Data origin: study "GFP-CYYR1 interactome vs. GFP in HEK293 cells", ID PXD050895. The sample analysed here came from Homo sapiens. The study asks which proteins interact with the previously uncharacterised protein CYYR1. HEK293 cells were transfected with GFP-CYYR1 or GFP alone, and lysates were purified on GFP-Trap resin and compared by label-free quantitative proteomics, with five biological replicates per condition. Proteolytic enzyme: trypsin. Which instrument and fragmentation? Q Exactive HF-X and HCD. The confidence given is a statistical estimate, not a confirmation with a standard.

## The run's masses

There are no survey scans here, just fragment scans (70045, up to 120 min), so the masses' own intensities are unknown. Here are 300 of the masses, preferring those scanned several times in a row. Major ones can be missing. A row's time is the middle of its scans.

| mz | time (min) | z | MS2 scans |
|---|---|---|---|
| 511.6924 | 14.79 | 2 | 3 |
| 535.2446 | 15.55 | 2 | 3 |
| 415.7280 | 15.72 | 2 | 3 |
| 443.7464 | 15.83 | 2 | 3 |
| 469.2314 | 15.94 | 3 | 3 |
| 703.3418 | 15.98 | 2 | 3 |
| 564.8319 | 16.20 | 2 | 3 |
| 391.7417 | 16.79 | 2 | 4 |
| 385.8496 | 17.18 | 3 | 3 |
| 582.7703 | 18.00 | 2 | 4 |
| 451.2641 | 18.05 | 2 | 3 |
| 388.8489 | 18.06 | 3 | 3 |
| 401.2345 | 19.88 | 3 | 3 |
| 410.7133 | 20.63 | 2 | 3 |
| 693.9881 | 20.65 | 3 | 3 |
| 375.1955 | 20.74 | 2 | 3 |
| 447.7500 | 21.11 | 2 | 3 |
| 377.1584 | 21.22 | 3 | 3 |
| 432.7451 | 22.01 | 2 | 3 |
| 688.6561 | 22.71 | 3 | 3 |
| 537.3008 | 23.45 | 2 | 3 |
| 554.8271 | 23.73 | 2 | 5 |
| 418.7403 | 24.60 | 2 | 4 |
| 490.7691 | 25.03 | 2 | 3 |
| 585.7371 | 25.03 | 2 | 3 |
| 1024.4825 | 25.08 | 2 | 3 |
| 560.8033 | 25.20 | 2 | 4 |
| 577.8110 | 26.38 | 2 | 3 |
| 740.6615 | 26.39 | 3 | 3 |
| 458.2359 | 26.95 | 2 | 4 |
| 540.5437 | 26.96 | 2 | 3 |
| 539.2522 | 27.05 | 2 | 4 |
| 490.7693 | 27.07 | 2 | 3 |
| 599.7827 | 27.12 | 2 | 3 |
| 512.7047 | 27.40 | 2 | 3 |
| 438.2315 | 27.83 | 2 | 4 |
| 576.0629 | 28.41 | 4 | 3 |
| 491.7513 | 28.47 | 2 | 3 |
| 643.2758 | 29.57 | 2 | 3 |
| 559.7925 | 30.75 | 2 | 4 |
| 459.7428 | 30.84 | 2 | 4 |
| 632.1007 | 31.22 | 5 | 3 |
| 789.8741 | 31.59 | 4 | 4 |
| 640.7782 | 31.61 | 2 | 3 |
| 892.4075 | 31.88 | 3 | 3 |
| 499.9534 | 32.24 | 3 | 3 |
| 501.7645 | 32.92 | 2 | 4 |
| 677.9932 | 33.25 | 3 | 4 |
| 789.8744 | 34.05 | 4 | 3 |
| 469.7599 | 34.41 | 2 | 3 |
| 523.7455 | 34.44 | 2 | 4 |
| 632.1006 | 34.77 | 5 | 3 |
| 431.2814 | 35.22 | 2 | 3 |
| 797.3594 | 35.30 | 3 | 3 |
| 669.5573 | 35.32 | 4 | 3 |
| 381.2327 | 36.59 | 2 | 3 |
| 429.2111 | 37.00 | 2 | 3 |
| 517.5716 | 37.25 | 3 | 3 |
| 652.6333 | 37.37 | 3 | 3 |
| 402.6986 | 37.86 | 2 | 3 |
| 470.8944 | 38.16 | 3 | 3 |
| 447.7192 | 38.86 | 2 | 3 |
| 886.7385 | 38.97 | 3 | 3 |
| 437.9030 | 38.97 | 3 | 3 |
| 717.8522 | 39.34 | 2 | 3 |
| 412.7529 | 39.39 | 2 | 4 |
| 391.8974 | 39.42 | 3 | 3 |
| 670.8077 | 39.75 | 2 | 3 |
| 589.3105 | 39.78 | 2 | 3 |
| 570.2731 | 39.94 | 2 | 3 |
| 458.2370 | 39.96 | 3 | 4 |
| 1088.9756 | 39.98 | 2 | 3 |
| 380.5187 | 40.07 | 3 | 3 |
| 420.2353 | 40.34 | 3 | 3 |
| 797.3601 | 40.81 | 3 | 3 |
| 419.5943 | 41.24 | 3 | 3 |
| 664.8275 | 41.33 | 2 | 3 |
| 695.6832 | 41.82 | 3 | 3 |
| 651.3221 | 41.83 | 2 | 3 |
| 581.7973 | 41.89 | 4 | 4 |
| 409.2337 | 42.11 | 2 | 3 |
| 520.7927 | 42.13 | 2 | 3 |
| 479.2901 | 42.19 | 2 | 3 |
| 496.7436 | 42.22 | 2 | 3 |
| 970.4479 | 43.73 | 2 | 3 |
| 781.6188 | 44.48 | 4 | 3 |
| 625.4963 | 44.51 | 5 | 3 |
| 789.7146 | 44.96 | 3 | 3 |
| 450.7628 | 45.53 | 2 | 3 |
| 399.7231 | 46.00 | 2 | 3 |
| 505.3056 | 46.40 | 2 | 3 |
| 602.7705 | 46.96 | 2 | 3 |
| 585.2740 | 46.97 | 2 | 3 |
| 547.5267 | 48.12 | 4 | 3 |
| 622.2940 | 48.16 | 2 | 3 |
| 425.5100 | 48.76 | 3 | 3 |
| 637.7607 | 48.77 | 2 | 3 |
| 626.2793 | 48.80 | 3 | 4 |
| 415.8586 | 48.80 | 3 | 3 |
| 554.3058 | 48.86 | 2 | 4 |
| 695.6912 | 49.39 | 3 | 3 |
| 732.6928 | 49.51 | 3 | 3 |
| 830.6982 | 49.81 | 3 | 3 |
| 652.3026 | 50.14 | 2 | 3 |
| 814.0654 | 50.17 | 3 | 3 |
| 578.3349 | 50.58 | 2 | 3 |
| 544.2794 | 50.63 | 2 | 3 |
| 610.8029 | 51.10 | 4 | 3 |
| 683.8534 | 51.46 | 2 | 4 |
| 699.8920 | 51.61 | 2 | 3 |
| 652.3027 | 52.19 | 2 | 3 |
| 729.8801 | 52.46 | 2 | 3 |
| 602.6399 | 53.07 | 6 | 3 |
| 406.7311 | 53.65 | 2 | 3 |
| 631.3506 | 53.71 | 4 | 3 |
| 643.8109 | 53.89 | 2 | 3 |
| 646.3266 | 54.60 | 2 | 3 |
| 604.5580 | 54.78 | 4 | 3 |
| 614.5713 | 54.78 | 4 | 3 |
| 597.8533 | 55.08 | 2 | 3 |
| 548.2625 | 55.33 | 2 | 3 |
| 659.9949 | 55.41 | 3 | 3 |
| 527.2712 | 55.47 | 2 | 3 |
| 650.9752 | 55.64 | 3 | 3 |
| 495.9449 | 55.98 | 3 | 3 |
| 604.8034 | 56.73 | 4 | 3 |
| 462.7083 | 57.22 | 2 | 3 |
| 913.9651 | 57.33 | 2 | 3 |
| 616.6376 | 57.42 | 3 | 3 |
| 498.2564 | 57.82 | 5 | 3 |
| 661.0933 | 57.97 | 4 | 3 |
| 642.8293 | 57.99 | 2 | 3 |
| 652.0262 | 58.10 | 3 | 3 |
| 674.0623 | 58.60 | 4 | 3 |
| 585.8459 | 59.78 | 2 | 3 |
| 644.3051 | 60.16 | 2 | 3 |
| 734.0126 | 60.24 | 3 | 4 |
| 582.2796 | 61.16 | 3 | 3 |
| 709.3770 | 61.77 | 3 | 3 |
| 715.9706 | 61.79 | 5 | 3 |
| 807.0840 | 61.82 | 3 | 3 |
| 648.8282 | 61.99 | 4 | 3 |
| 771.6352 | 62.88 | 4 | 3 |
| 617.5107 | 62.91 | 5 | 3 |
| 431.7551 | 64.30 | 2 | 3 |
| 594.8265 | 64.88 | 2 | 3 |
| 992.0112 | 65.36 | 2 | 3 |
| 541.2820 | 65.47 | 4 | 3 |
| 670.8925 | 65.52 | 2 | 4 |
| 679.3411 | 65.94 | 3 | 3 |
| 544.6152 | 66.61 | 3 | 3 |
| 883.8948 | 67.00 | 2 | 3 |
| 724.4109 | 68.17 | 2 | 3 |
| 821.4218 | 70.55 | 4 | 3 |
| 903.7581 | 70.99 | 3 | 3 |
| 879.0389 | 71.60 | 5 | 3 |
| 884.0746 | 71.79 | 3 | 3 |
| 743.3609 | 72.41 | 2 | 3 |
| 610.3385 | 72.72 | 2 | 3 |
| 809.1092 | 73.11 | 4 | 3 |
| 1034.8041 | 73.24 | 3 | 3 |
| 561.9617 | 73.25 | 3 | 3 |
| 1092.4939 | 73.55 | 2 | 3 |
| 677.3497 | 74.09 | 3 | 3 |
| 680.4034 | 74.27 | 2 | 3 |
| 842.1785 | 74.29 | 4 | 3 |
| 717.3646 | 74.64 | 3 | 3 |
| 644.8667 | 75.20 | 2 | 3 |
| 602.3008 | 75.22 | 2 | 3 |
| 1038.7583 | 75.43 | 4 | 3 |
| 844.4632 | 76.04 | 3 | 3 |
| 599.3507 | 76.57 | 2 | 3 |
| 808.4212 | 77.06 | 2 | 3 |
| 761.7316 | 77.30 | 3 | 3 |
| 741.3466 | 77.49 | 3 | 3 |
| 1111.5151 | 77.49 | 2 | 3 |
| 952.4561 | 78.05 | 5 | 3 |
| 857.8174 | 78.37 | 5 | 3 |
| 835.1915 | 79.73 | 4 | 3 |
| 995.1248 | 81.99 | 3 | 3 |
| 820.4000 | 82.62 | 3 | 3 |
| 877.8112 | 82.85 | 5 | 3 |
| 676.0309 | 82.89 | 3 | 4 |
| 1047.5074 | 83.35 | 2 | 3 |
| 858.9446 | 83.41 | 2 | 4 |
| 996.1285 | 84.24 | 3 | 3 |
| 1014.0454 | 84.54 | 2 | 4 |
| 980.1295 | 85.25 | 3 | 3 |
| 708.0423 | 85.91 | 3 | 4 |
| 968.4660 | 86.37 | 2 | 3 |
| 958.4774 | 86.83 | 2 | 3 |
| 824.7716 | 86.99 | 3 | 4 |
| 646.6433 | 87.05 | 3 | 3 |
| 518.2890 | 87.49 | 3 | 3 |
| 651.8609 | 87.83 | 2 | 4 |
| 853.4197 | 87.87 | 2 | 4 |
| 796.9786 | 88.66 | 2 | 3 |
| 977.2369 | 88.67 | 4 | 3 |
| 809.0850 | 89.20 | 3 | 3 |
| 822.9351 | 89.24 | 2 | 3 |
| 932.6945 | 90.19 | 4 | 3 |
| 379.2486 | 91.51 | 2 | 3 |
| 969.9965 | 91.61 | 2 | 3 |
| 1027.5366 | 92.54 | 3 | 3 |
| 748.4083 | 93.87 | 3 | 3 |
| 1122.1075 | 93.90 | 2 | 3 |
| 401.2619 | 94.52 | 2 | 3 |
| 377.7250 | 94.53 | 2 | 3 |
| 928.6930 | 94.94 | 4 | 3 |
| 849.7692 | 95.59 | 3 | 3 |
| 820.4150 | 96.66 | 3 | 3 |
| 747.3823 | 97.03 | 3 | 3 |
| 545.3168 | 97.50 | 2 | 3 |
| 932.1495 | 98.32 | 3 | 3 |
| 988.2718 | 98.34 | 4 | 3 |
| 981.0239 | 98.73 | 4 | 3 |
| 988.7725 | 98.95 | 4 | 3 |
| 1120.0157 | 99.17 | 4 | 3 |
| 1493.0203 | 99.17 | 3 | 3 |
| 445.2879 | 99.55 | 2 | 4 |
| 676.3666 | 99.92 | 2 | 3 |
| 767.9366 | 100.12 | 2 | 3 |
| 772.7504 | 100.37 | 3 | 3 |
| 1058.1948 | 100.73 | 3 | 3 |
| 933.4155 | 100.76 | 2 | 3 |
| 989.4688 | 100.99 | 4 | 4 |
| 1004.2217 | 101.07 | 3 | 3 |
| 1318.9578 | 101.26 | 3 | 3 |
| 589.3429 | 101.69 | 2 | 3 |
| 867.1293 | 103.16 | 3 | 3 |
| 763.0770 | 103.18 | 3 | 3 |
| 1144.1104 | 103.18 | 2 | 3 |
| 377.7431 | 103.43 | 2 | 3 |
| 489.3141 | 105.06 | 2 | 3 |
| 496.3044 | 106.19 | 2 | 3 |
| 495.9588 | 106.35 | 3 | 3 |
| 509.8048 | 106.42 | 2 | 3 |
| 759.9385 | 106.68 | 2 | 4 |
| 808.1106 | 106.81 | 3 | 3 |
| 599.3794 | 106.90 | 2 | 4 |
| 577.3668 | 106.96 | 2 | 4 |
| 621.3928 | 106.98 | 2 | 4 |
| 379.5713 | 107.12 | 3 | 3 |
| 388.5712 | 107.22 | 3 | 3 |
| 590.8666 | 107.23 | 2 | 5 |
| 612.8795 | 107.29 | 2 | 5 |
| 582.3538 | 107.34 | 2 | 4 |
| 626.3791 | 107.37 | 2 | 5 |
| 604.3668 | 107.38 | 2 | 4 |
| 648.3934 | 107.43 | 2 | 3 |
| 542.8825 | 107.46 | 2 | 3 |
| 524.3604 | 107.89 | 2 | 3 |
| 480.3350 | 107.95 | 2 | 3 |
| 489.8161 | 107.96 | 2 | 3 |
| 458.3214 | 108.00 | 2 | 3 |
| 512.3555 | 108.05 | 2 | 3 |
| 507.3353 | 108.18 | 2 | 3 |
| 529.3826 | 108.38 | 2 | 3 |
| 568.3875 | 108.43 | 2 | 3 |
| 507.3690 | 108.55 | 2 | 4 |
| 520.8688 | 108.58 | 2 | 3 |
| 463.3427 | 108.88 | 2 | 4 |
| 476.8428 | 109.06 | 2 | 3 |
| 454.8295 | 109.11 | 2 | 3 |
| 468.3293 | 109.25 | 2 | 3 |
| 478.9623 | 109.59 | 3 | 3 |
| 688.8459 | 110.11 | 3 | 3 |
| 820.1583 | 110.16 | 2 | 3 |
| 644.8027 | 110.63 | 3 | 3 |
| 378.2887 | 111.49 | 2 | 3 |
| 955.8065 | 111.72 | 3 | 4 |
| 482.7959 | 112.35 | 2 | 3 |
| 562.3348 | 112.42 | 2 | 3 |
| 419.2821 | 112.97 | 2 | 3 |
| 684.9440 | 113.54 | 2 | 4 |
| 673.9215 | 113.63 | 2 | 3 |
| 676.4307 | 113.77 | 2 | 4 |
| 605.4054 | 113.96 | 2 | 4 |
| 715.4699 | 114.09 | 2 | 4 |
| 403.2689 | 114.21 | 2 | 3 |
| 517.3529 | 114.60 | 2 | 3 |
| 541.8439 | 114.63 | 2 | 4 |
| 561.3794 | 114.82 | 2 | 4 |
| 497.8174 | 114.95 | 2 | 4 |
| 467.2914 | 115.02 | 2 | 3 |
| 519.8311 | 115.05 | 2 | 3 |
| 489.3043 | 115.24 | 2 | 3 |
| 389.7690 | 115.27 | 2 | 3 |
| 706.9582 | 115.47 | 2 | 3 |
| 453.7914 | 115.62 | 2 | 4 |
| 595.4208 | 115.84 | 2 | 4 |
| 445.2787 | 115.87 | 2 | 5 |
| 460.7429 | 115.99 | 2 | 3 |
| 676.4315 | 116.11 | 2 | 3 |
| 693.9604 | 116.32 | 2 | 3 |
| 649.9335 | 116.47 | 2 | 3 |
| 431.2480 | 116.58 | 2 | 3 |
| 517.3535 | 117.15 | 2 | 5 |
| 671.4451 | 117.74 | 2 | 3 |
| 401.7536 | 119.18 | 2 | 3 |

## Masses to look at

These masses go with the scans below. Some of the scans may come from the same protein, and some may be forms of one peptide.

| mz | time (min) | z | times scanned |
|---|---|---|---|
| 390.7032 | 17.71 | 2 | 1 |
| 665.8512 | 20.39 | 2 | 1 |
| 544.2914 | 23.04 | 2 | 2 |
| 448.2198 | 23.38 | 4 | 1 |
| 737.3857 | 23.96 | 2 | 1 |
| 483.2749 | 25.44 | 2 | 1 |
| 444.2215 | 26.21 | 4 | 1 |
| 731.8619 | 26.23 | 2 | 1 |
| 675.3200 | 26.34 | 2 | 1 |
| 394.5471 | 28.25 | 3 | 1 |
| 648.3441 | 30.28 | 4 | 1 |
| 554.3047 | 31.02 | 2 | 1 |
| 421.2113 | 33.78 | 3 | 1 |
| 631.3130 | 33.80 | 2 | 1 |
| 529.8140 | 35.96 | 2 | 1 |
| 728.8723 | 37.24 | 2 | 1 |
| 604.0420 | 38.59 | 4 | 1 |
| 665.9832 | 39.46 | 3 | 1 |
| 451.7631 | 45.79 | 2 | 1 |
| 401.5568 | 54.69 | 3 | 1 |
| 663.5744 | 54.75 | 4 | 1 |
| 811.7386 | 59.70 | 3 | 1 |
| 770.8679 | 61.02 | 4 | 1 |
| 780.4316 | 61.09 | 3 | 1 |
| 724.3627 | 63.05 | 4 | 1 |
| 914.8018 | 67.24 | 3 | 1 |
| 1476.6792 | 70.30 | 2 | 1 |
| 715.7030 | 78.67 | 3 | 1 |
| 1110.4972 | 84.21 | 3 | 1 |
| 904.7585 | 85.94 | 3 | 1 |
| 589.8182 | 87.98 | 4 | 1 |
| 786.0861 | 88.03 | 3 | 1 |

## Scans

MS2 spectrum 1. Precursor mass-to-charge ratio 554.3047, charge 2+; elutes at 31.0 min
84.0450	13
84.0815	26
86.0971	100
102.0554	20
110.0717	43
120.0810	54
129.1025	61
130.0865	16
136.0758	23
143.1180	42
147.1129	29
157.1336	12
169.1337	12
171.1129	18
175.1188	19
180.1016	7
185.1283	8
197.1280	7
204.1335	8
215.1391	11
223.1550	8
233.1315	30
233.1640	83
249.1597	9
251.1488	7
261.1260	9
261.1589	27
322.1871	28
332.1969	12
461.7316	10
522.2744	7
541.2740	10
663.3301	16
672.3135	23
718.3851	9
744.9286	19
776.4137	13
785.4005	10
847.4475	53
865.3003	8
Top candidate: FIALSDKEGK
How sure: 99%
Runners-up: -
From: NAD-dependent protein deacetylase sirtuin-1 (SIRT1, Q96EB6)
Assigned peaks: 84.0450 immonium E-18, 84.0815 immonium K-17, 86.0971 immonium L/I, 102.0554 immonium E, 120.0810 immonium F, 129.1025 y1-18, 130.0865 y1-17, 147.1129 y1, 157.1336 internal IA-28, 185.1283 internal IA, 204.1335 y2, 233.1640 a2, 261.1589 b2, 332.1969 b3, 663.3301 y6, 776.4137 y7, 847.4475 y8

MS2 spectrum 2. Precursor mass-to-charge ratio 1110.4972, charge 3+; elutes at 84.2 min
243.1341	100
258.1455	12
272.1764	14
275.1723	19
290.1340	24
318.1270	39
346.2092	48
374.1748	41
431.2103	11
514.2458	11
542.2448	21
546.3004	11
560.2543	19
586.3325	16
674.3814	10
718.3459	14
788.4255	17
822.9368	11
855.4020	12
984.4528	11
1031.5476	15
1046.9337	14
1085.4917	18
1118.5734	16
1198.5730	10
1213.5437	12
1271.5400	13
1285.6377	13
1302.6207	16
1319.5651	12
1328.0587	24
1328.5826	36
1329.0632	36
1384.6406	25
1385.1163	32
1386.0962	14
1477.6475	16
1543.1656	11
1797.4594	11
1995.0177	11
Top candidate: EIMWINDCEEEELLYDWSDKNTNIAQK
How sure: 90%
Runners-up: -
From: Desmoplakin (DSP, P15924)
Assigned peaks: 243.1341 b2, 258.1455 y2-17, 275.1723 y2, 290.1340 internal MW-28, 318.1270 internal MW, 346.2092 y3, 374.1748 b3, 431.2103 internal IMW, 542.2448 b4-18, 560.2543 b4, 674.3814 y6, 788.4255 y7, 1031.5476 y9, 1118.5734 y10, 1271.5400 b20^2, 1319.5651 b21-18^2, 1328.5826 b21^2

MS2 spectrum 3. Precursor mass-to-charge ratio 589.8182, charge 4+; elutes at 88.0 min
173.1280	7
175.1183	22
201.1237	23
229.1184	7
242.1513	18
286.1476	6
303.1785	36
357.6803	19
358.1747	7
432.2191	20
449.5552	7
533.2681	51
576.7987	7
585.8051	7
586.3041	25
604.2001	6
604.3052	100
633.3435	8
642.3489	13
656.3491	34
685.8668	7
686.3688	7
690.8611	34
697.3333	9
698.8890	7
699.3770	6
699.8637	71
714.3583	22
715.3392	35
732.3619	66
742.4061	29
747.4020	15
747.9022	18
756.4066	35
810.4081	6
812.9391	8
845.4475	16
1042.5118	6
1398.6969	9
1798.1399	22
Top candidate: DLKDEIVRLNDSILQATEQR
How sure: 99%
Runners-up: -
From: Desmoplakin (DSP, P15924)
Assigned peaks: 175.1183 y1, 201.1237 a2, 229.1184 b2, 242.1513 internal LQ, 286.1476 y2-17, 303.1785 y2, 358.1747 y6-17^2, 432.2191 y3, 533.2681 y4, 604.3052 y5, 642.3489 b17^3, 656.3491 b11^2, 686.3688 a6, 690.8611 b12-18^2, 697.3333 b6-17, 699.8637 b12^2, 714.3583 b6, 715.3392 y6-17, 732.3619 y6, 747.4020 b13-18^2, 747.9022 b13-18^2 isotope, 756.4066 b13^2, 812.9391 b14^2, 845.4475 y7

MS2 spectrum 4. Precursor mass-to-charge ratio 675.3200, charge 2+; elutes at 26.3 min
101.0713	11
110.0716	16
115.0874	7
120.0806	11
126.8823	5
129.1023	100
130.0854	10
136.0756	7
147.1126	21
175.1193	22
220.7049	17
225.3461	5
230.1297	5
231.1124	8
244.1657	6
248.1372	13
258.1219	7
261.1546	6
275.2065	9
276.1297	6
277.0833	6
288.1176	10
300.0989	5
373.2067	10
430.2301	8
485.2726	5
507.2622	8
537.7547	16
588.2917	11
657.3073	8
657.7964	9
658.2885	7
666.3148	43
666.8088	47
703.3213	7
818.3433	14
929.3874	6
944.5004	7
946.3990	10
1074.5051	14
Top candidate: QFKQDDGTGPEK
How sure: 99%
Runners-up: -
From: Far upstream element-binding protein 2 (KHSRP, Q92945)
Assigned peaks: 101.0713 a1, 120.0806 immonium F, 129.1023 y1-18, 130.0854 y1-17, 147.1126 y1, 248.1372 a2, 258.1219 b2-18, 276.1297 b2, 373.2067 y3, 430.2301 y4, 537.7547 b10^2, 588.2917 y6, 666.3148 prec-18^2, 666.8088 prec-17^2, 703.3213 y7, 818.3433 y8, 929.3874 y9-17, 946.3990 y9, 1074.5051 b10

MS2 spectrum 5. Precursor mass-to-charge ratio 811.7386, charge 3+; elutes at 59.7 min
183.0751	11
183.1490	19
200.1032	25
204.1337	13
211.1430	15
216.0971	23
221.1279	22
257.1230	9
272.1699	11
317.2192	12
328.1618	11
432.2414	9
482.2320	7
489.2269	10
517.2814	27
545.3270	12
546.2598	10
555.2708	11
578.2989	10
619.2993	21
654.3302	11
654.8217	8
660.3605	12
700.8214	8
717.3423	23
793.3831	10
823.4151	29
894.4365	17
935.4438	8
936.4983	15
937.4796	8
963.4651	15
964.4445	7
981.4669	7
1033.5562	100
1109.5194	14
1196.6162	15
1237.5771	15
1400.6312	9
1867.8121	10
Top candidate: AQQIHSQTSQQYPLYDLDLGK
How sure: 99%
Runners-up: -
From: Desmoplakin (DSP, P15924)
Assigned peaks: 183.0751 b2-17, 183.1490 internal PL-28, 200.1032 b2, 204.1337 y2, 211.1430 internal PL, 216.0971 internal SQ, 257.1230 internal QQ, 317.2192 y3, 328.1618 b3, 432.2414 y4, 482.2320 b9-18^2, 517.2814 y9^2, 545.3270 y5, 546.2598 b10-18^2, 555.2708 b10^2, 578.2989 b5, 619.2993 b11^2, 654.3302 y11-17^2, 660.3605 y6, 700.8214 b12^2, 717.3423 internal PLYDLD, 793.3831 b7, 823.4151 y7, 894.4365 b8, 936.4983 y8, 963.4651 b9-18, 964.4445 b9-17, 981.4669 b9, 1033.5562 y9, 1109.5194 b10, 1196.6162 y10, 1237.5771 b11, 1400.6312 b12

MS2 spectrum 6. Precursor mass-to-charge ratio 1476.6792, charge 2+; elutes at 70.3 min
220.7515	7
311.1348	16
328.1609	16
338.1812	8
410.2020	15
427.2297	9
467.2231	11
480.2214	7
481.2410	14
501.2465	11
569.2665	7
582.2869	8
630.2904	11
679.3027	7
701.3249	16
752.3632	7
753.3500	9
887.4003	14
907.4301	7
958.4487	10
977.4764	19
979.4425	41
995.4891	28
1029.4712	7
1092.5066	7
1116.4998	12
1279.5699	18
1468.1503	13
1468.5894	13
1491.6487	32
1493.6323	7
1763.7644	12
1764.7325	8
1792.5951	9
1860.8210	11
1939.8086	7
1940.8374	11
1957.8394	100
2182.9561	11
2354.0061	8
Top candidate: QAQVATGGGPGAPPGSQPDYSAAWAEYYR
How sure: 99%
Runners-up: -
From: Far upstream element-binding protein 2 (KHSRP, Q92945)
Assigned peaks: 311.1348 b3-17, 328.1609 b3, 338.1812 y2, 410.2020 b4-17, 427.2297 b4, 467.2231 internal PPGSQ, 481.2410 b5-17, 501.2465 y3, 582.2869 b6-17, 630.2904 y4, 701.3249 y5, 752.3632 b9-18, 753.3500 b9-17, 887.4003 y6, 907.4301 b11-17, 958.4487 y7, 977.4764 b12-18, 979.4425 y17^2, 995.4891 b12, 1029.4712 y8, 1116.4998 y9, 1279.5699 y10, 1468.1503 prec-17^2, 1491.6487 y12, 1763.7644 y15, 1860.8210 y16, 1940.8374 y17-17, 1957.8394 y17, 2182.9561 y20, 2354.0061 y23

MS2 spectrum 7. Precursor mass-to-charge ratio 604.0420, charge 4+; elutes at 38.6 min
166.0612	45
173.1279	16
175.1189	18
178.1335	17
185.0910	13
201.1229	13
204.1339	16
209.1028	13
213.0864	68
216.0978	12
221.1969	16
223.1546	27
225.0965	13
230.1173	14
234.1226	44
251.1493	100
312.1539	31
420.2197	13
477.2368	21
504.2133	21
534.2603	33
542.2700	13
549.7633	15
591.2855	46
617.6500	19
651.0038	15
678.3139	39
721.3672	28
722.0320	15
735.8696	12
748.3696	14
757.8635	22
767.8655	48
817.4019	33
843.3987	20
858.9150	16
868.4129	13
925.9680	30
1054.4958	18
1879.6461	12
Top candidate: M[Oxidation]IRAESGPDLRYEVTSGGGGTSR with an M+1 precursor
How sure: 35%
Runners-up: -
From: Desmoplakin (DSP, P15924), if the peptide is right
Assigned peaks: 175.1189 y1, 216.0978 internal GGT, 230.1173 y5-18^2, 420.2197 y4, 477.2368 y5, 534.2603 y6, 591.2855 y7, 678.3139 y8, 767.8655 b13^2, 817.4019 b14^2, 858.9150 b15-18^2

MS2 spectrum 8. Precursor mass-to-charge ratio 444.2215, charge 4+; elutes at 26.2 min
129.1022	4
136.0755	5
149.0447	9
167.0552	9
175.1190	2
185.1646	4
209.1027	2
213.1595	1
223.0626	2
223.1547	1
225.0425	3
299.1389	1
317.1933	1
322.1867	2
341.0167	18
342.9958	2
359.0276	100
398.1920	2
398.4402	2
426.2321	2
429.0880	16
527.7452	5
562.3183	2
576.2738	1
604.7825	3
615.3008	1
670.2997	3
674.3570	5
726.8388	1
Top candidate: IAHIMGPPDRCEHAAR
How sure: 90%
Runners-up: -
From: Far upstream element-binding protein 2 (KHSRP, Q92945)
Assigned peaks: 175.1190 y1, 317.1933 y3, 322.1867 b3, 398.1920 y14^4, 398.4402 y14^4 isotope, 527.7452 y9^2, 576.2738 y10^2, 604.7825 y11^2, 670.2997 y12^2, 726.8388 y13^2

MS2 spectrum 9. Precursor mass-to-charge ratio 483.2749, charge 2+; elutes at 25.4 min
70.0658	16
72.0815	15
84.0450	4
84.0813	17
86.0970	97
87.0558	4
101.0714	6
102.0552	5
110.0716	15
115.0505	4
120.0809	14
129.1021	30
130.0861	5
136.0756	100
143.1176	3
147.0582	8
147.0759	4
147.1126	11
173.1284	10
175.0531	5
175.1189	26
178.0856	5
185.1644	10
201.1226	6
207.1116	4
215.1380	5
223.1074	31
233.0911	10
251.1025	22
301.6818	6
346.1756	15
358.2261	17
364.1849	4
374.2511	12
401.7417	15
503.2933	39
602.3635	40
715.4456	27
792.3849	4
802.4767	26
Top candidate: YSLVEAKR
How sure: 99%
Runners-up: -
From: Desmoplakin (DSP, P15924)
Assigned peaks: 72.0815 immonium V, 84.0450 immonium E-18, 84.0813 immonium K-17, 86.0970 immonium L/I, 102.0552 immonium E, 136.0756 immonium Y, 173.1284 internal SL-28, 175.1189 y1, 201.1226 internal SL, 223.1074 a2, 233.0911 b2-18, 251.1025 b2, 301.6818 y5^2, 346.1756 b3-18, 358.2261 y6^2, 364.1849 b3, 374.2511 y3, 401.7417 y7^2, 503.2933 y4, 602.3635 y5, 715.4456 y6, 802.4767 y7

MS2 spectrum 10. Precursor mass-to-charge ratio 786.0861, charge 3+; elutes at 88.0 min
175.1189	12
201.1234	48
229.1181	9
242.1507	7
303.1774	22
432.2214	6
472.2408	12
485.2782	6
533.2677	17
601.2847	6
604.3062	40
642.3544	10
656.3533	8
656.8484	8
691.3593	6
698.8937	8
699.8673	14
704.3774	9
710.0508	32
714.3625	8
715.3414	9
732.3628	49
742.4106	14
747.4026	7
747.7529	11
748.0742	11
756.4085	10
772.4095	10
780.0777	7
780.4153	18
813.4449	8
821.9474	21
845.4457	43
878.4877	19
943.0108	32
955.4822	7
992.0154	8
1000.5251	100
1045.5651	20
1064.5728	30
Same neutral mass as scan 3, at another charge and at about the same time. Shared peaks include that scan's b13^2, y1, y2, y3, y4, y5, y6 and y7.
Top candidate: DLKDEIVRLNDSILQATEQR
How sure: 99%
Runners-up: -
From: Desmoplakin (DSP, P15924)
Assigned peaks: 175.1189 y1, 201.1234 a2, 229.1181 b2, 242.1507 internal LQ, 303.1774 y2, 432.2214 y3, 472.2408 b4, 485.2782 b8^2, 533.2677 y4, 601.2847 b5, 604.3062 y5, 656.3533 b11^2, 691.3593 b12-17^2, 699.8673 b12^2, 710.0508 y18^3, 714.3625 b6, 715.3414 y6-17, 732.3628 y6, 747.4026 b13-18^2, 756.4085 b13^2, 772.4095 y13^2, 780.0777 prec-18^3, 780.4153 prec-17^3, 813.4449 b7, 821.9474 y14^2, 845.4457 y7, 878.4877 y15^2, 943.0108 y16^2, 992.0154 y17-17^2, 1000.5251 y17^2, 1045.5651 y9, 1064.5728 y18^2

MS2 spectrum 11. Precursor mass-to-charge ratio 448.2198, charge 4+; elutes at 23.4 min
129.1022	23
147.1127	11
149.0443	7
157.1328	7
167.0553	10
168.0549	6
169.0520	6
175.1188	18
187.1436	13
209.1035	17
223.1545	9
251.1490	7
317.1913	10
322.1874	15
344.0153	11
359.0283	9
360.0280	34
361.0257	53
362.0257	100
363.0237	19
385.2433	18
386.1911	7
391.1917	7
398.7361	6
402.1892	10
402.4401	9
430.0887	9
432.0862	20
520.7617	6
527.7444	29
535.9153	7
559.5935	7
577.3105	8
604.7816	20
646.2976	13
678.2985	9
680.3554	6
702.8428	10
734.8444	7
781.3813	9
Relative to scan 8, the neutral mass is about 15.99 Da heavier. Shared peaks include scan 8's b3, y1, y3, y9^2 and y11^2. Moved by the same mass, divided by the ion's charge: scan 8's y12^2 to 678.2985, y13^2 to 734.8444, y14^4 to 402.1892.
Top candidate: IAHIM[Oxidation]GPPDRCEHAAR
How sure: 99%
Runners-up: -
From: Far upstream element-binding protein 2 (KHSRP, Q92945)
Assigned peaks: 157.1328 a2, 175.1188 y1, 317.1913 y3, 322.1874 b3, 402.1892 y14^4, 402.4401 y14^4 isotope, 527.7444 y9^2, 535.9153 y14^3, 559.5935 y15^3, 604.7816 y11^2, 646.2976 y12-64^2, 678.2985 y12^2, 702.8428 y13-64^2, 734.8444 y13^2

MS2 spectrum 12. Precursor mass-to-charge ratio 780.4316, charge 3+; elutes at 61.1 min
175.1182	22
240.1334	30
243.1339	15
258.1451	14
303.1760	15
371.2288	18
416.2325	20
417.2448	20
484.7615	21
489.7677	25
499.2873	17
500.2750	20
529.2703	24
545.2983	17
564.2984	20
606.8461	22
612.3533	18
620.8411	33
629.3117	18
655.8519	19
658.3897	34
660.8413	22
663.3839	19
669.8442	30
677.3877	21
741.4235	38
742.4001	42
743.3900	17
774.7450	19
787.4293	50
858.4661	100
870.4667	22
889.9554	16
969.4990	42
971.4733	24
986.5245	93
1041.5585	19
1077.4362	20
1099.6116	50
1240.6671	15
Top candidate: KEIEELKQELIQAEIQNGVK
How sure: 99%
Runners-up: -
From: Aminoacyl tRNA synthase complex-interacting multifunctional protein 1 (AIMP1, Q12904)
Assigned peaks: 240.1334 b2-18, 243.1339 internal EI, 258.1451 b2, 371.2288 b3, 417.2448 y4, 484.7615 y9-18^2, 499.2873 internal ELKQ, 500.2750 b4, 545.2983 y5, 564.2984 b9^2, 606.8461 y11^2, 620.8411 b10^2, 629.3117 b5, 658.3897 y6, 677.3877 b11^2, 741.4235 b12^2, 742.4001 b6, 774.7450 prec-17^3, 787.4293 y7, 858.4661 y8, 969.4990 y9-17, 986.5245 y9, 1041.5585 y18^2, 1099.6116 y10, 1240.6671 b10

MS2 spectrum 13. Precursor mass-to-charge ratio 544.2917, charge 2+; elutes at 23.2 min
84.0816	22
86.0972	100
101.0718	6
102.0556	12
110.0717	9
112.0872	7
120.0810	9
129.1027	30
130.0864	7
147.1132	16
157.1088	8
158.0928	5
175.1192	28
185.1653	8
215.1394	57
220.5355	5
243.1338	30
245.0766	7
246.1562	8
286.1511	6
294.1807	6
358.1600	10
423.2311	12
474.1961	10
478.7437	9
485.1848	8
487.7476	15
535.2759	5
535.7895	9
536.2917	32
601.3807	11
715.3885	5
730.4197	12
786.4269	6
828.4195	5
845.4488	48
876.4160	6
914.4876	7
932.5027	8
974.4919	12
Top candidate: LEDELNRAK
How sure: 99%
Runners-up: -
From: Desmoplakin (DSP, P15924)
Assigned peaks: 84.0816 immonium K-17, 86.0972 immonium L/I, 102.0556 immonium E, 112.0872 immonium R-17, 129.1027 y1-18, 130.0864 y1-17, 147.1132 y1, 215.1394 a2, 243.1338 b2, 245.0766 internal ED, 358.1600 b3, 423.2311 y7^2, 478.7437 y8-18^2, 487.7476 y8^2, 601.3807 y5, 730.4197 y6, 828.4195 y7-17, 845.4488 y7, 974.4919 y8

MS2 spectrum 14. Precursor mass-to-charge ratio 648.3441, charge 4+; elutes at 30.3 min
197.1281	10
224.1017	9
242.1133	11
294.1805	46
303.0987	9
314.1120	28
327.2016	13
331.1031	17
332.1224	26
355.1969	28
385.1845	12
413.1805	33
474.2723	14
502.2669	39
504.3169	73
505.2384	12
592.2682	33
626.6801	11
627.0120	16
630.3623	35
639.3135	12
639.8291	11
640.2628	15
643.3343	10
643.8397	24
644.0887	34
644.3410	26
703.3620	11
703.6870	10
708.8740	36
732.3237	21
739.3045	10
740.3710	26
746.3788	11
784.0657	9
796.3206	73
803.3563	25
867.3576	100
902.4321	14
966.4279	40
Top candidate: QLLQEQESVKQAHLRNEHFQK
How sure: 60%
Runners-up: -
From: Desmoplakin (DSP, P15924), if the peptide is right
Assigned peaks: 643.8397 prec-18^4, 644.0887 prec-17^4, 644.3410 prec-17^4 isotope, 703.3620 y17^3

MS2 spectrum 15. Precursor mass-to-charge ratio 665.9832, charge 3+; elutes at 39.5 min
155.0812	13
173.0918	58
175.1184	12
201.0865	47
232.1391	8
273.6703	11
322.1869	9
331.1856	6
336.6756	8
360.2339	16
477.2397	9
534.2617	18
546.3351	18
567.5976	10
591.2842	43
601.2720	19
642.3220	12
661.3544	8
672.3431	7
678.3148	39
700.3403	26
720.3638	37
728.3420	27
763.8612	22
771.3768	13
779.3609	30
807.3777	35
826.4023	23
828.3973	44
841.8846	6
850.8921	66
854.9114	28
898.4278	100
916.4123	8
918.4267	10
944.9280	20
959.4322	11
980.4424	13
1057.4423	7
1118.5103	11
Top candidate: AESGPDLRYEVTSGGGGTSR
How sure: 99%
Runners-up: -
From: Desmoplakin (DSP, P15924)
Assigned peaks: 155.0812 internal GP, 173.0918 a2, 175.1184 y1, 201.0865 b2, 477.2397 y5, 534.2617 y6, 591.2842 y7, 678.3148 y8, 720.3638 y14^2, 779.3609 y9, 826.4023 b8, 854.9114 y17^2, 898.4278 y18^2, 1118.5103 b10

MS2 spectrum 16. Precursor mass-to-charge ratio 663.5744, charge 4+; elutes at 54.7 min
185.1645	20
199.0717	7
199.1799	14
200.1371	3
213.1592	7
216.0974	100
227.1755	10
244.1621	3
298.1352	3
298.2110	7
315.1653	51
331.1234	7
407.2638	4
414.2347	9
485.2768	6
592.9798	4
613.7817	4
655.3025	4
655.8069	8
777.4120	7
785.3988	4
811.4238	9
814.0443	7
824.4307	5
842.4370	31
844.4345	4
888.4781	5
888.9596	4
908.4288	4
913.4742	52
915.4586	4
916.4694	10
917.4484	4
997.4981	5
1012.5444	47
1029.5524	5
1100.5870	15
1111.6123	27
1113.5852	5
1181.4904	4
Top candidate: VIETNRENDKQETWMLM[Oxidation]ELQK
How sure: 50%
Runners-up: VIETNRENDKQETWM[Oxidation]LMELQK, 5%
Too few site-determining ions to place the modification firmly.
From: Desmoplakin (DSP, P15924), if the peptide is right
Assigned peaks under the best match: 185.1645 a2, 213.1592 b2, 777.4120 y6, 824.4307 b7-18, 842.4370 b7
Another precursor seems to contribute: SQVVAGTNYFIK, 2+, precursor 663.86. Ions: 216.0974 b2, 315.1653 b3, 407.2638 y3, 414.2347 b4, 913.4742 y8, 1012.5444 y9, 1111.6123 y10

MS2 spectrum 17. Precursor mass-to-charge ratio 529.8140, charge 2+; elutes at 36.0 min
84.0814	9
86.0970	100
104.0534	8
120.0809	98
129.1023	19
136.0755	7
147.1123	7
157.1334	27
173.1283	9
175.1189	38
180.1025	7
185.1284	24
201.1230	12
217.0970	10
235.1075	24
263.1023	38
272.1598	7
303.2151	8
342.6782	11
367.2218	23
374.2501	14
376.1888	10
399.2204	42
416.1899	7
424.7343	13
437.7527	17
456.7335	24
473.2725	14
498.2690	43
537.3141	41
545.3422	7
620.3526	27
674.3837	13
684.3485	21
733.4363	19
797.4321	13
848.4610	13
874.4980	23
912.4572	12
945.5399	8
Top candidate: LASLEELKR
How sure: 99%
Runners-up: -
From: Desmoplakin (DSP, P15924)
Assigned peaks: 84.0814 immonium K-17, 86.0970 immonium L/I, 157.1334 a2, 175.1189 y1, 185.1284 b2, 272.1598 b3, 303.2151 y2, 437.7527 y7^2, 473.2725 y8^2, 545.3422 y4, 674.3837 y5, 874.4980 y7, 945.5399 y8

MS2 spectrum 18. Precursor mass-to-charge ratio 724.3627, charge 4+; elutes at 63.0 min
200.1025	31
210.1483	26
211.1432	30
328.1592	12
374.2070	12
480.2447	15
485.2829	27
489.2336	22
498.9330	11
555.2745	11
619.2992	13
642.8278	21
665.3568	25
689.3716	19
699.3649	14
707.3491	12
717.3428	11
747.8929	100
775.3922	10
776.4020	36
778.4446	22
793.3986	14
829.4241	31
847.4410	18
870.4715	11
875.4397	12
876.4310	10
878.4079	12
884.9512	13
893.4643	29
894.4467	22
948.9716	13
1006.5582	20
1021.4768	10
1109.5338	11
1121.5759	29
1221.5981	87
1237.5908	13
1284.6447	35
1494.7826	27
Against scan 5, this peptide measures about 461.23 Da heavier. Recurring here: scan 5's b2, b3, b7, b8, b10, b10^2, b11 and b11^2. Shifted by that mass: that scan's y2 to 665.3568 (y6 here), y3 to 778.4446 (y7 here), y4 to 893.4643 (y8 here), y5 to 1006.5582 (y9 here), y6 to 1121.5759 (y10 here).
Top candidate: AQQIHSQTSQQYPLYDLDLGKFGEK
How sure: 99%
Runners-up: -
From: Desmoplakin (DSP, P15924)
Assigned peaks: 200.1025 b2, 211.1432 internal PL, 328.1592 b3, 374.2070 internal YPL, 480.2447 y4, 489.2336 internal PLYD, 498.9330 y13^3, 555.2745 b10^2, 619.2992 b11^2, 642.8278 y11^2, 665.3568 y6, 699.3649 y12^2, 717.3428 internal PLYDLD, 747.8929 y13^2, 775.3922 b7-18, 778.4446 y7, 793.3986 b7, 829.4241 y14^2, 876.4310 b8-18, 884.9512 y15-17^2, 893.4643 y8, 894.4467 b8, 948.9716 y16-17^2, 1006.5582 y9, 1109.5338 b10, 1121.5759 y10, 1237.5908 b11, 1284.6447 y11, 1494.7826 y13

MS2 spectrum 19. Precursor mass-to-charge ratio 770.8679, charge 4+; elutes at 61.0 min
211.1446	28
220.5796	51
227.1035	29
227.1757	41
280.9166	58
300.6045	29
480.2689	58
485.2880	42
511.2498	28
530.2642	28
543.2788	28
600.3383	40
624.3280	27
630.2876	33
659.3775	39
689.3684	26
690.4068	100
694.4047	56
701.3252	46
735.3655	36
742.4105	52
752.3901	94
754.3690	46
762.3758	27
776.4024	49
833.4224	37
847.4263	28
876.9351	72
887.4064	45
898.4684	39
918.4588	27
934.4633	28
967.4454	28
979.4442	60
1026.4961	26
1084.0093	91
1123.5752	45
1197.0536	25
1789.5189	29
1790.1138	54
Against scan 6, the neutral mass is about 128.10 Da heavier. Recurring here: scan 6's y4, y5, y6 and y17^2. Moved by the same mass: scan 6's b12 to 1123.5752 (b13 here).
Top candidate: KQAQVATGGGPGAPPGSQPDYSAAWAEYYR
How sure: 60%
Runners-up: -
From: Far upstream element-binding protein 2 (KHSRP, Q92945), if the peptide is right
Assigned peaks: 630.2876 y4, 701.3252 y5, 887.4064 y6, 898.4684 b10, 979.4442 y17^2, 1026.4961 b22^2, 1123.5752 b13

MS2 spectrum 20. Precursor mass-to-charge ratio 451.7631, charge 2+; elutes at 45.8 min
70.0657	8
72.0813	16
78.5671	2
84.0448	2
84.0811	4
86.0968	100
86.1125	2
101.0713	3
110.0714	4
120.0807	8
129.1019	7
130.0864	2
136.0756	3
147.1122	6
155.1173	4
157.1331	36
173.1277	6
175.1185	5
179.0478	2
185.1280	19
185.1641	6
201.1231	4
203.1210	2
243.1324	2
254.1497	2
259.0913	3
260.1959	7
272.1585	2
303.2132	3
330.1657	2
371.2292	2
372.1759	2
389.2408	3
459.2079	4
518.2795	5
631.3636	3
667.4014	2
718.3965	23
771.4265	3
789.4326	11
Against scan 17, this peptide measures about 156.10 Da lighter. Shared peaks include that scan's b2 and b3. Moved by the same mass: scan 17's y2 to 147.1122 (y1 here), y4 to 389.2408 (y3 here), y5 to 518.2795 (y4 here), y7 to 718.3965 (y6 here), y8 to 789.4326 (y7 here).
Top candidate: LASLEELK
How sure: 99%
Runners-up: -
From: Desmoplakin (DSP, P15924)
Assigned peaks: 84.0448 immonium E-18, 84.0811 immonium K-17, 86.0968 immonium L/I, 129.1019 y1-18, 130.0864 y1-17, 147.1122 y1, 157.1331 a2, 173.1277 internal SL-28, 185.1280 b2, 201.1231 internal SL, 243.1324 internal LE, 254.1497 b3-18, 259.0913 internal EE, 260.1959 y2, 272.1585 b3, 330.1657 internal SLE, 371.2292 y3-18, 372.1759 internal LEE, 389.2408 y3, 459.2079 internal SLEE, 518.2795 y4, 631.3636 y5, 718.3965 y6, 771.4265 y7-18, 789.4326 y7

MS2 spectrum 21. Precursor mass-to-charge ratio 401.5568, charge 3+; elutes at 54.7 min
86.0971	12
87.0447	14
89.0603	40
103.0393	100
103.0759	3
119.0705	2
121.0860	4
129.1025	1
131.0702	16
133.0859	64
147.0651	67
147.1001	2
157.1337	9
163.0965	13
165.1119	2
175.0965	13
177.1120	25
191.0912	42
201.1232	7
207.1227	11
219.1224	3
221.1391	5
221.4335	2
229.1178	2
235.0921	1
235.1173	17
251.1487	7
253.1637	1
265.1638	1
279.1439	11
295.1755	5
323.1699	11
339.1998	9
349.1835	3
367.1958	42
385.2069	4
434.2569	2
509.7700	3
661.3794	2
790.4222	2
Top candidate: ALDLENIMRK
How sure: 90%
Runners-up: -
From: E3 ubiquitin-protein ligase RNF138 (RNF138, Q8WVD3)
Assigned peaks: 86.0971 immonium L/I, 129.1025 y1-18, 157.1337 a2, 434.2569 y3, 509.7700 y8^2, 661.3794 y5, 790.4222 y6

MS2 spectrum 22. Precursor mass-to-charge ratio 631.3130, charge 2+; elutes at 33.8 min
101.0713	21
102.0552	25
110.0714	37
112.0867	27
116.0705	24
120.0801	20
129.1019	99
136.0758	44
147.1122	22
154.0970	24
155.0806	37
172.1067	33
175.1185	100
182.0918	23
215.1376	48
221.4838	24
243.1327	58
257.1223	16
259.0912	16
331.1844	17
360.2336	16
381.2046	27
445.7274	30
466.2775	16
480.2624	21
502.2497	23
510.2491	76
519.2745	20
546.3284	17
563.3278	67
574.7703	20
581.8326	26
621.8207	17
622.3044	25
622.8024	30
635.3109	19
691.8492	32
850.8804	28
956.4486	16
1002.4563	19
Top candidate: LEEELEGMRR
How sure: 99%
Runners-up: -
From: Desmoplakin (DSP, P15924)
Assigned peaks: 102.0552 immonium E, 112.0867 immonium R-17, 175.1185 y1, 215.1376 a2, 243.1327 b2, 381.2046 y6^2, 445.7274 y7^2, 502.2497 y4-17, 510.2491 y8^2, 519.2745 y4, 574.7703 y9^2, 622.3044 prec-18^2, 622.8024 prec-17^2, 1002.4563 y8-17

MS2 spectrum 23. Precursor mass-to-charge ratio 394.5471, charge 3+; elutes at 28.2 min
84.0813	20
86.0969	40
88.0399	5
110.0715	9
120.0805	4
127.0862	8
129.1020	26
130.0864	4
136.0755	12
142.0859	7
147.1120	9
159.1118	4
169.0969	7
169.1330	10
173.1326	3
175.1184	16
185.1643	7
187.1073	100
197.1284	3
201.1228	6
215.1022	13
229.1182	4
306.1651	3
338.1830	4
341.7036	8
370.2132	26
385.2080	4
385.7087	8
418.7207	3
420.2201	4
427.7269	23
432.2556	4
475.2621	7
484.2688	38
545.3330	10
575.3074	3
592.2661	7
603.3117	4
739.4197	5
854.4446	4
Top candidate: DVLDGHLREK
How sure: 99%
Runners-up: -
From: Desmoplakin (DSP, P15924)
Assigned peaks: 84.0813 immonium K-17, 86.0969 immonium L/I, 88.0399 a1, 110.0715 immonium H, 129.1020 y1-18, 130.0864 y1-17, 147.1120 y1, 187.1073 a2, 201.1228 internal LD-28, 215.1022 b2, 229.1182 internal LD, 341.7036 y5^2, 370.2132 y6^2, 385.2080 internal VLDG, 418.7207 y7-18^2, 427.7269 y7^2, 432.2556 y3, 475.2621 y8-18^2, 484.2688 y8^2, 739.4197 y6, 854.4446 y7

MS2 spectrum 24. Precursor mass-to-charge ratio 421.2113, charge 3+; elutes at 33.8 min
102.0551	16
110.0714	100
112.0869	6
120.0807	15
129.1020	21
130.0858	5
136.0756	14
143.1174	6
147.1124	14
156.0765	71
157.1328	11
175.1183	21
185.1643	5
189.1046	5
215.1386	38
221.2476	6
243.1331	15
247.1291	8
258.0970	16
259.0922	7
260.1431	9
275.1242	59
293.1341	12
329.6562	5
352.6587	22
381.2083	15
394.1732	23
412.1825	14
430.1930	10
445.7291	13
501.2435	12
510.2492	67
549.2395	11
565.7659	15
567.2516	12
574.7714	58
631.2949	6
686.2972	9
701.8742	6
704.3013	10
The same neutral mass as scan 22, in a different charge state and at about the same time. The peaks in common include scan 22's b2, y1, y6^2, y7^2, y8^2 and y9^2.
Top candidate: LEEELEGMRR
How sure: 99%
Runners-up: -
From: Desmoplakin (DSP, P15924)
Assigned peaks: 102.0551 immonium E, 112.0869 immonium R-17, 175.1183 y1, 215.1386 a2, 243.1331 b2, 260.1431 y4^2, 381.2083 y6^2, 445.7291 y7^2, 501.2435 y8-18^2, 510.2492 y8^2, 565.7659 y9-18^2, 574.7714 y9^2, 631.2949 y5-17

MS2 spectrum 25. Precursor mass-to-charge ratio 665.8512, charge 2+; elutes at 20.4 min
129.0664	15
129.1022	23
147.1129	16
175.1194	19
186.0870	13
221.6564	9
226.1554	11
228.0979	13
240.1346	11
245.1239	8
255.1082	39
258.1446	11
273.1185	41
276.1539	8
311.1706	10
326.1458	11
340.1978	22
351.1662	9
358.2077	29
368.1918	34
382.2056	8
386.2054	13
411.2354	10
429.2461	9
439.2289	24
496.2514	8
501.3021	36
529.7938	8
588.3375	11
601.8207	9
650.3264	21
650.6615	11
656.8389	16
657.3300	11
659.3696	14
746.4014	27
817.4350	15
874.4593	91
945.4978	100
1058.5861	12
Top candidate: GAGSIAGASASPKEK
How sure: 99%
Runners-up: -
From: Desmoplakin (DSP, P15924)
Assigned peaks: 129.0664 b2, 129.1022 y1-18, 147.1129 y1, 186.0870 b3, 226.1554 internal PK, 245.1239 a4, 255.1082 b4-18, 258.1446 y2-18, 273.1185 b4, 276.1539 y2, 358.2077 a5, 368.1918 b5-18, 386.2054 b5, 439.2289 b6-18, 496.2514 b7-18, 501.3021 y4, 529.7938 y11^2, 588.3375 y5, 601.8207 y13^2, 656.8389 prec-18^2, 657.3300 prec-17^2, 659.3696 y6, 746.4014 y7, 817.4350 y8, 874.4593 y9, 945.4978 y10, 1058.5861 y11

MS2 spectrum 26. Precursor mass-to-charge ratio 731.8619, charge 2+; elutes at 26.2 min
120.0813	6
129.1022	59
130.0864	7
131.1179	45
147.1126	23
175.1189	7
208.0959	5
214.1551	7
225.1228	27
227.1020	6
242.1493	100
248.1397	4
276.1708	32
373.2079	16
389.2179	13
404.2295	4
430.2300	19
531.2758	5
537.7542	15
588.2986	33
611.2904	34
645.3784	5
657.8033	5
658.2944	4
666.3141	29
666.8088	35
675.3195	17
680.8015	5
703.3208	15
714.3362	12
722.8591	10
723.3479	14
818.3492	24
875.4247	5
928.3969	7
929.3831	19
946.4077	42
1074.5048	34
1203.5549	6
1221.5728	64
Against scan 4, this peptide measures about 113.08 Da heavier. Recurring here: scan 4's y1, y3, y4, y6, y7, y8 and y9. Shifted by that mass: scan 4's b2 to 389.2179 (b3 here).
Top candidate: IQFKQDDGTGPEK
How sure: 99%
Runners-up: -
From: Far upstream element-binding protein 2 (KHSRP, Q92945)
Assigned peaks: 120.0813 immonium F, 129.1022 y1-18, 130.0864 y1-17, 147.1126 y1, 214.1551 a2, 225.1228 b2-17, 227.1020 internal PE, 242.1493 b2, 276.1708 internal FK, 373.2079 y3, 389.2179 b3, 404.2295 internal QFK, 430.2300 y4, 531.2758 y5, 537.7542 y10^2, 588.2986 y6, 611.2904 y11^2, 666.3141 y12-18^2, 666.8088 y12-17^2, 675.3195 y12^2, 703.3208 y7, 722.8591 prec-18^2, 723.3479 prec-17^2, 818.3492 y8, 875.4247 b7, 928.3969 y9-18, 929.3831 y9-17, 946.4077 y9, 1074.5048 y10, 1203.5549 y11-18, 1221.5728 y11

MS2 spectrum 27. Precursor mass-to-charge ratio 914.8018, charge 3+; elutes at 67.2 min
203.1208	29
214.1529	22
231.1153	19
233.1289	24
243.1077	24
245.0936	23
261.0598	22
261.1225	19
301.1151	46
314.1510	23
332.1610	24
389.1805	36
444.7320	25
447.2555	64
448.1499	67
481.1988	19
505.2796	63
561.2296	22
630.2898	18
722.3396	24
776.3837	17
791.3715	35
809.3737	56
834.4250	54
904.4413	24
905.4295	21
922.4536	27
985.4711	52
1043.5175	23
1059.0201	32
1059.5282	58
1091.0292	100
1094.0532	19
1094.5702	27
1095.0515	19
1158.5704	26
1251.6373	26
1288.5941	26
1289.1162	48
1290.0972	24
Top candidate: AINQQTGAFVEISRQLPPNGDPNFK with an M+1 precursor
How sure: 20%
Runners-up: AINQQ[Deamidated]TGAFVEISRQLPPNGDPNFK, 15%; AINQQTGAFVEISRQ[Deamidated]LPPNGDPNFK, 10%
From: Far upstream element-binding protein 2 (KHSRP, Q92945), if the peptide is right
Assigned peaks under the best match: 505.2796 y4, 791.3715 y7, 985.4711 y9, 1094.0532 y20^2, 1158.5704 b22-18^2

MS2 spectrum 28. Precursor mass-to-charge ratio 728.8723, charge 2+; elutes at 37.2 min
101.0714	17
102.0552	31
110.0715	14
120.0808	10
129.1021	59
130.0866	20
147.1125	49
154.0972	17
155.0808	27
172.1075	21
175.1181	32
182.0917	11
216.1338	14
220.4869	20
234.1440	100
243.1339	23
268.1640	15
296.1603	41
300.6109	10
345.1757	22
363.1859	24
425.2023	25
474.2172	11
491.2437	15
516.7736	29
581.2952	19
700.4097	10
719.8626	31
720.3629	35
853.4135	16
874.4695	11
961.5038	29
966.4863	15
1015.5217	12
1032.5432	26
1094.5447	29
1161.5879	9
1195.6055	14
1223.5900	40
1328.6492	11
Top candidate: [Gln->pyro-Glu]-QALEASNRIQESK
How sure: 99%
Runners-up: -
From: Desmoplakin (DSP, P15924)
Assigned peaks: 101.0714 immonium Q, 102.0552 immonium E, 129.1021 y1-18, 130.0866 y1-17, 147.1125 y1, 155.0808 a2, 216.1338 y2-18, 234.1440 y2, 243.1339 internal LE, 268.1640 a3, 296.1603 b3, 345.1757 y3-18, 363.1859 y3, 425.2023 b4, 474.2172 y4-17, 491.2437 y4, 516.7736 y9^2, 581.2952 y10^2, 719.8626 prec-18^2, 720.3629 prec-17^2, 853.4135 b8, 874.4695 y7, 961.5038 y8, 1015.5217 y9-17, 1032.5432 y9, 1094.5447 b10, 1161.5879 y10, 1195.6055 a11, 1223.5900 b11

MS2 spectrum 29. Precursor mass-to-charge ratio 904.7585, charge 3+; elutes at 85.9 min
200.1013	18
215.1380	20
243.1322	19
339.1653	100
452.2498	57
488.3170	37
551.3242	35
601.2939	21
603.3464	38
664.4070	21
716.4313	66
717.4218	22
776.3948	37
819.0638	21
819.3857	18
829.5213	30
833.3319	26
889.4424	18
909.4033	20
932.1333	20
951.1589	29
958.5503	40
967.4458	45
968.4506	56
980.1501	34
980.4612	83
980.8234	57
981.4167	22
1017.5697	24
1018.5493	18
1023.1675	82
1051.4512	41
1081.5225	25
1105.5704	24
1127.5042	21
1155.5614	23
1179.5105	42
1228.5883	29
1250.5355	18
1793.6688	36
Top candidate: SRELDECFAQANDQM[Oxidation]EILDSLIR
How sure: 99%
Runners-up: -
From: Desmoplakin (DSP, P15924)
Assigned peaks: 488.3170 y4, 601.2939 b5, 603.3464 y5, 716.4313 y6, 829.5213 y7, 833.3319 b7, 958.5503 y8, 1051.4512 b9, 1105.5704 y9, 1179.5105 b10, 1250.5355 b11

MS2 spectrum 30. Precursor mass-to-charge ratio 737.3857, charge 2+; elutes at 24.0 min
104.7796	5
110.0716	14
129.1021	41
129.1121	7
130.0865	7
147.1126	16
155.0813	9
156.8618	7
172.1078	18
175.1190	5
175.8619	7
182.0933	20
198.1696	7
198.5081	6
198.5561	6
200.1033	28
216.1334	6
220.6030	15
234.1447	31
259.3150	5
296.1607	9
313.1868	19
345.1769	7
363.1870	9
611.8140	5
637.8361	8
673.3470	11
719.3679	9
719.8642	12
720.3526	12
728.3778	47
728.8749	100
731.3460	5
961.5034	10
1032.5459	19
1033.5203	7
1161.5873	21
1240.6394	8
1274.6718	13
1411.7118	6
Relative to scan 28, this peptide measures about 17.03 Da heavier. The peaks in common include scan 28's y1, y2, y3, y8, y9 and y10. Shifted by that mass: scan 28's b3 to 313.1868, b11 to 1240.6394.
Top candidate: QALEASNRIQESK
How sure: 99%
Runners-up: -
From: Desmoplakin (DSP, P15924)
Assigned peaks: 129.1021 y1-18, 129.1121 immonium R, 130.0865 y1-17, 147.1126 y1, 172.1078 a2, 182.0933 b2-18, 200.1033 b2, 216.1334 y2-18, 234.1447 y2, 296.1607 b3-17, 313.1868 b3, 345.1769 y3-18, 363.1870 y3, 611.8140 b11-18^2, 637.8361 y11^2, 673.3470 y12^2, 728.3778 prec-18^2, 728.8749 prec-17^2, 961.5034 y8, 1032.5459 y9, 1161.5873 y10, 1240.6394 b11, 1274.6718 y11

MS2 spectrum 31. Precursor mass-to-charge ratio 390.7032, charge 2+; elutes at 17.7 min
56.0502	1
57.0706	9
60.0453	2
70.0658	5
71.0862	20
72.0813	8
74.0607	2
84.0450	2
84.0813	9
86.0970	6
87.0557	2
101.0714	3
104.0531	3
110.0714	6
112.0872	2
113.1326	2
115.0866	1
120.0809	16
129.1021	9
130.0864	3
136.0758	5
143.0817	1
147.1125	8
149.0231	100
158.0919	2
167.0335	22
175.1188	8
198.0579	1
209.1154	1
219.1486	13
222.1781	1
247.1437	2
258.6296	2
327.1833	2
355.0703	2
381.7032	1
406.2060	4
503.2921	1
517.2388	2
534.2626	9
Top candidate: FVQSSGR
How sure: 85%
Runners-up: -
From: Centrosomal protein of 170 kDa (CEP170, Q5SW79)
Assigned peaks: 60.0453 immonium S, 72.0813 immonium V, 84.0450 immonium Q-17, 101.0714 immonium Q, 112.0872 immonium R-17, 120.0809 immonium F, 158.0919 y1-17, 175.1188 y1, 219.1486 a2, 247.1437 b2, 258.6296 y5-18^2, 381.7032 prec-18^2, 406.2060 y4, 517.2388 y5-17, 534.2626 y5

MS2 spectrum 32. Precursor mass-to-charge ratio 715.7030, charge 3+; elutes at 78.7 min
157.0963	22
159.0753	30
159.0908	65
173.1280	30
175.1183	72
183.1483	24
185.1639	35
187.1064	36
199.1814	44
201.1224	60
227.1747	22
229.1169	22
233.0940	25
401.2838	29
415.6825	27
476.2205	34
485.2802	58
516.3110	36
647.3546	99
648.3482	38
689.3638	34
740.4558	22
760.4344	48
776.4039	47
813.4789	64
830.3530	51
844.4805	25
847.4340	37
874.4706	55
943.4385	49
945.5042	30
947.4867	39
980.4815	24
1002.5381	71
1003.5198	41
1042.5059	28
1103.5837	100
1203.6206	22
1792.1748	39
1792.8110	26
Top candidate: DKQTQNDLVTGANLMDIIR
How sure: 99%
Runners-up: -
From: Probable ATP-dependent RNA helicase DDX59 (DDX59, Q5T1V6)
Assigned peaks: 159.0753 internal TG, 173.1280 internal VT-28, 175.1183 y1, 201.1224 internal VT, 227.1747 internal II, 229.1169 internal DL, 401.2838 y3, 415.6825 b7^2, 516.3110 y4, 647.3546 y5, 760.4344 y6, 830.3530 b7, 874.4706 y7, 943.4385 b8, 945.5042 y8, 1002.5381 y9, 1042.5059 b9, 1103.5837 y10

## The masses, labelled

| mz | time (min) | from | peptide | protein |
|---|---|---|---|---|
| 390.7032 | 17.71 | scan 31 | FVQSSGR | CEP170 |
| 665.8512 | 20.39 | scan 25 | GAGSIAGASASPKEK | DSP |
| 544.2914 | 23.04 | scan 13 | LEDELNRAK | DSP |
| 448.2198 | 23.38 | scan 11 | IAHIM[Oxidation]GPPDRCEHAAR | KHSRP |
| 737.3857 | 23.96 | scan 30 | QALEASNRIQESK | DSP |
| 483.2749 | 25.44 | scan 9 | YSLVEAKR | DSP |
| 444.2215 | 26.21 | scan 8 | IAHIMGPPDRCEHAAR | KHSRP |
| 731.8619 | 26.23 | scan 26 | IQFKQDDGTGPEK | KHSRP |
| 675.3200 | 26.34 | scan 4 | QFKQDDGTGPEK | KHSRP |
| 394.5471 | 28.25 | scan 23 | DVLDGHLREK | DSP |
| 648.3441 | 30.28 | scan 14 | QLLQEQESVKQAHLRNEHFQK (uncertain) | DSP, if the peptide is right |
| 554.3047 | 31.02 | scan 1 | FIALSDKEGK | SIRT1 |
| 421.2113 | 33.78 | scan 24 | LEEELEGMRR | DSP |
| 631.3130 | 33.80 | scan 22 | LEEELEGMRR | DSP |
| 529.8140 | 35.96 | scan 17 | LASLEELKR | DSP |
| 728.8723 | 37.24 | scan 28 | [Gln->pyro-Glu]-QALEASNRIQESK | DSP |
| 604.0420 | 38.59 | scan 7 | M[Oxidation]IRAESGPDLRYEVTSGGGGTSR with an M+1 precursor (only a guess) | DSP, if the peptide is right |
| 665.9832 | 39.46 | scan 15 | AESGPDLRYEVTSGGGGTSR | DSP |
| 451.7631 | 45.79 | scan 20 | LASLEELK | DSP |
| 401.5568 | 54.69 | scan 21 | ALDLENIMRK | RNF138 |
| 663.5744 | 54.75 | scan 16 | VIETNRENDKQETWMLM[Oxidation]ELQK (uncertain) | DSP, if the peptide is right |
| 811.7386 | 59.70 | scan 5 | AQQIHSQTSQQYPLYDLDLGK | DSP |
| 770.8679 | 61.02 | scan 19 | KQAQVATGGGPGAPPGSQPDYSAAWAEYYR (uncertain) | KHSRP, if the peptide is right |
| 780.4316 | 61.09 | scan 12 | KEIEELKQELIQAEIQNGVK | AIMP1 |
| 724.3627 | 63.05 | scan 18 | AQQIHSQTSQQYPLYDLDLGKFGEK | DSP |
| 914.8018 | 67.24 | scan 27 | AINQQTGAFVEISRQLPPNGDPNFK with an M+1 precursor (only a guess) | KHSRP, if the peptide is right |
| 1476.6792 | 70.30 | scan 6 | QAQVATGGGPGAPPGSQPDYSAAWAEYYR | KHSRP |
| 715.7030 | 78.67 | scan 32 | DKQTQNDLVTGANLMDIIR | DDX59 |
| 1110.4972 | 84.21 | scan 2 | EIMWINDCEEEELLYDWSDKNTNIAQK | DSP |
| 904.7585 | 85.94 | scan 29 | SRELDECFAQANDQM[Oxidation]EILDSLIR | DSP |
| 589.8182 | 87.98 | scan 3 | DLKDEIVRLNDSILQATEQR | DSP |
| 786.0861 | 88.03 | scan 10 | DLKDEIVRLNDSILQATEQR | DSP |

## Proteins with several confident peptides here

- Scans 2, 3, 5, 9, 10, 13, 15, 17, 18, 20, 22, 23, 24, 25, 28, 29 and 30: 14 peptides of Desmoplakin (DSP, P15924). These scans cover residues 20-39, 104-126, 282-308, 835-859, 1076-1084, 1248-1267, 1594-1603, 1638-1647, 1790-1802, 1832-1840 and 2014-2036 of its 2871 residues. Scans 7, 14 and 16 may belong here too.
- Scans 4, 6, 8, 11 and 26: 4 peptides of Far upstream element-binding protein 2 (KHSRP, Q92945). These scans cover residues 356-384 and 655-683 of its 711 residues. Scans 19 and 27 may belong here too.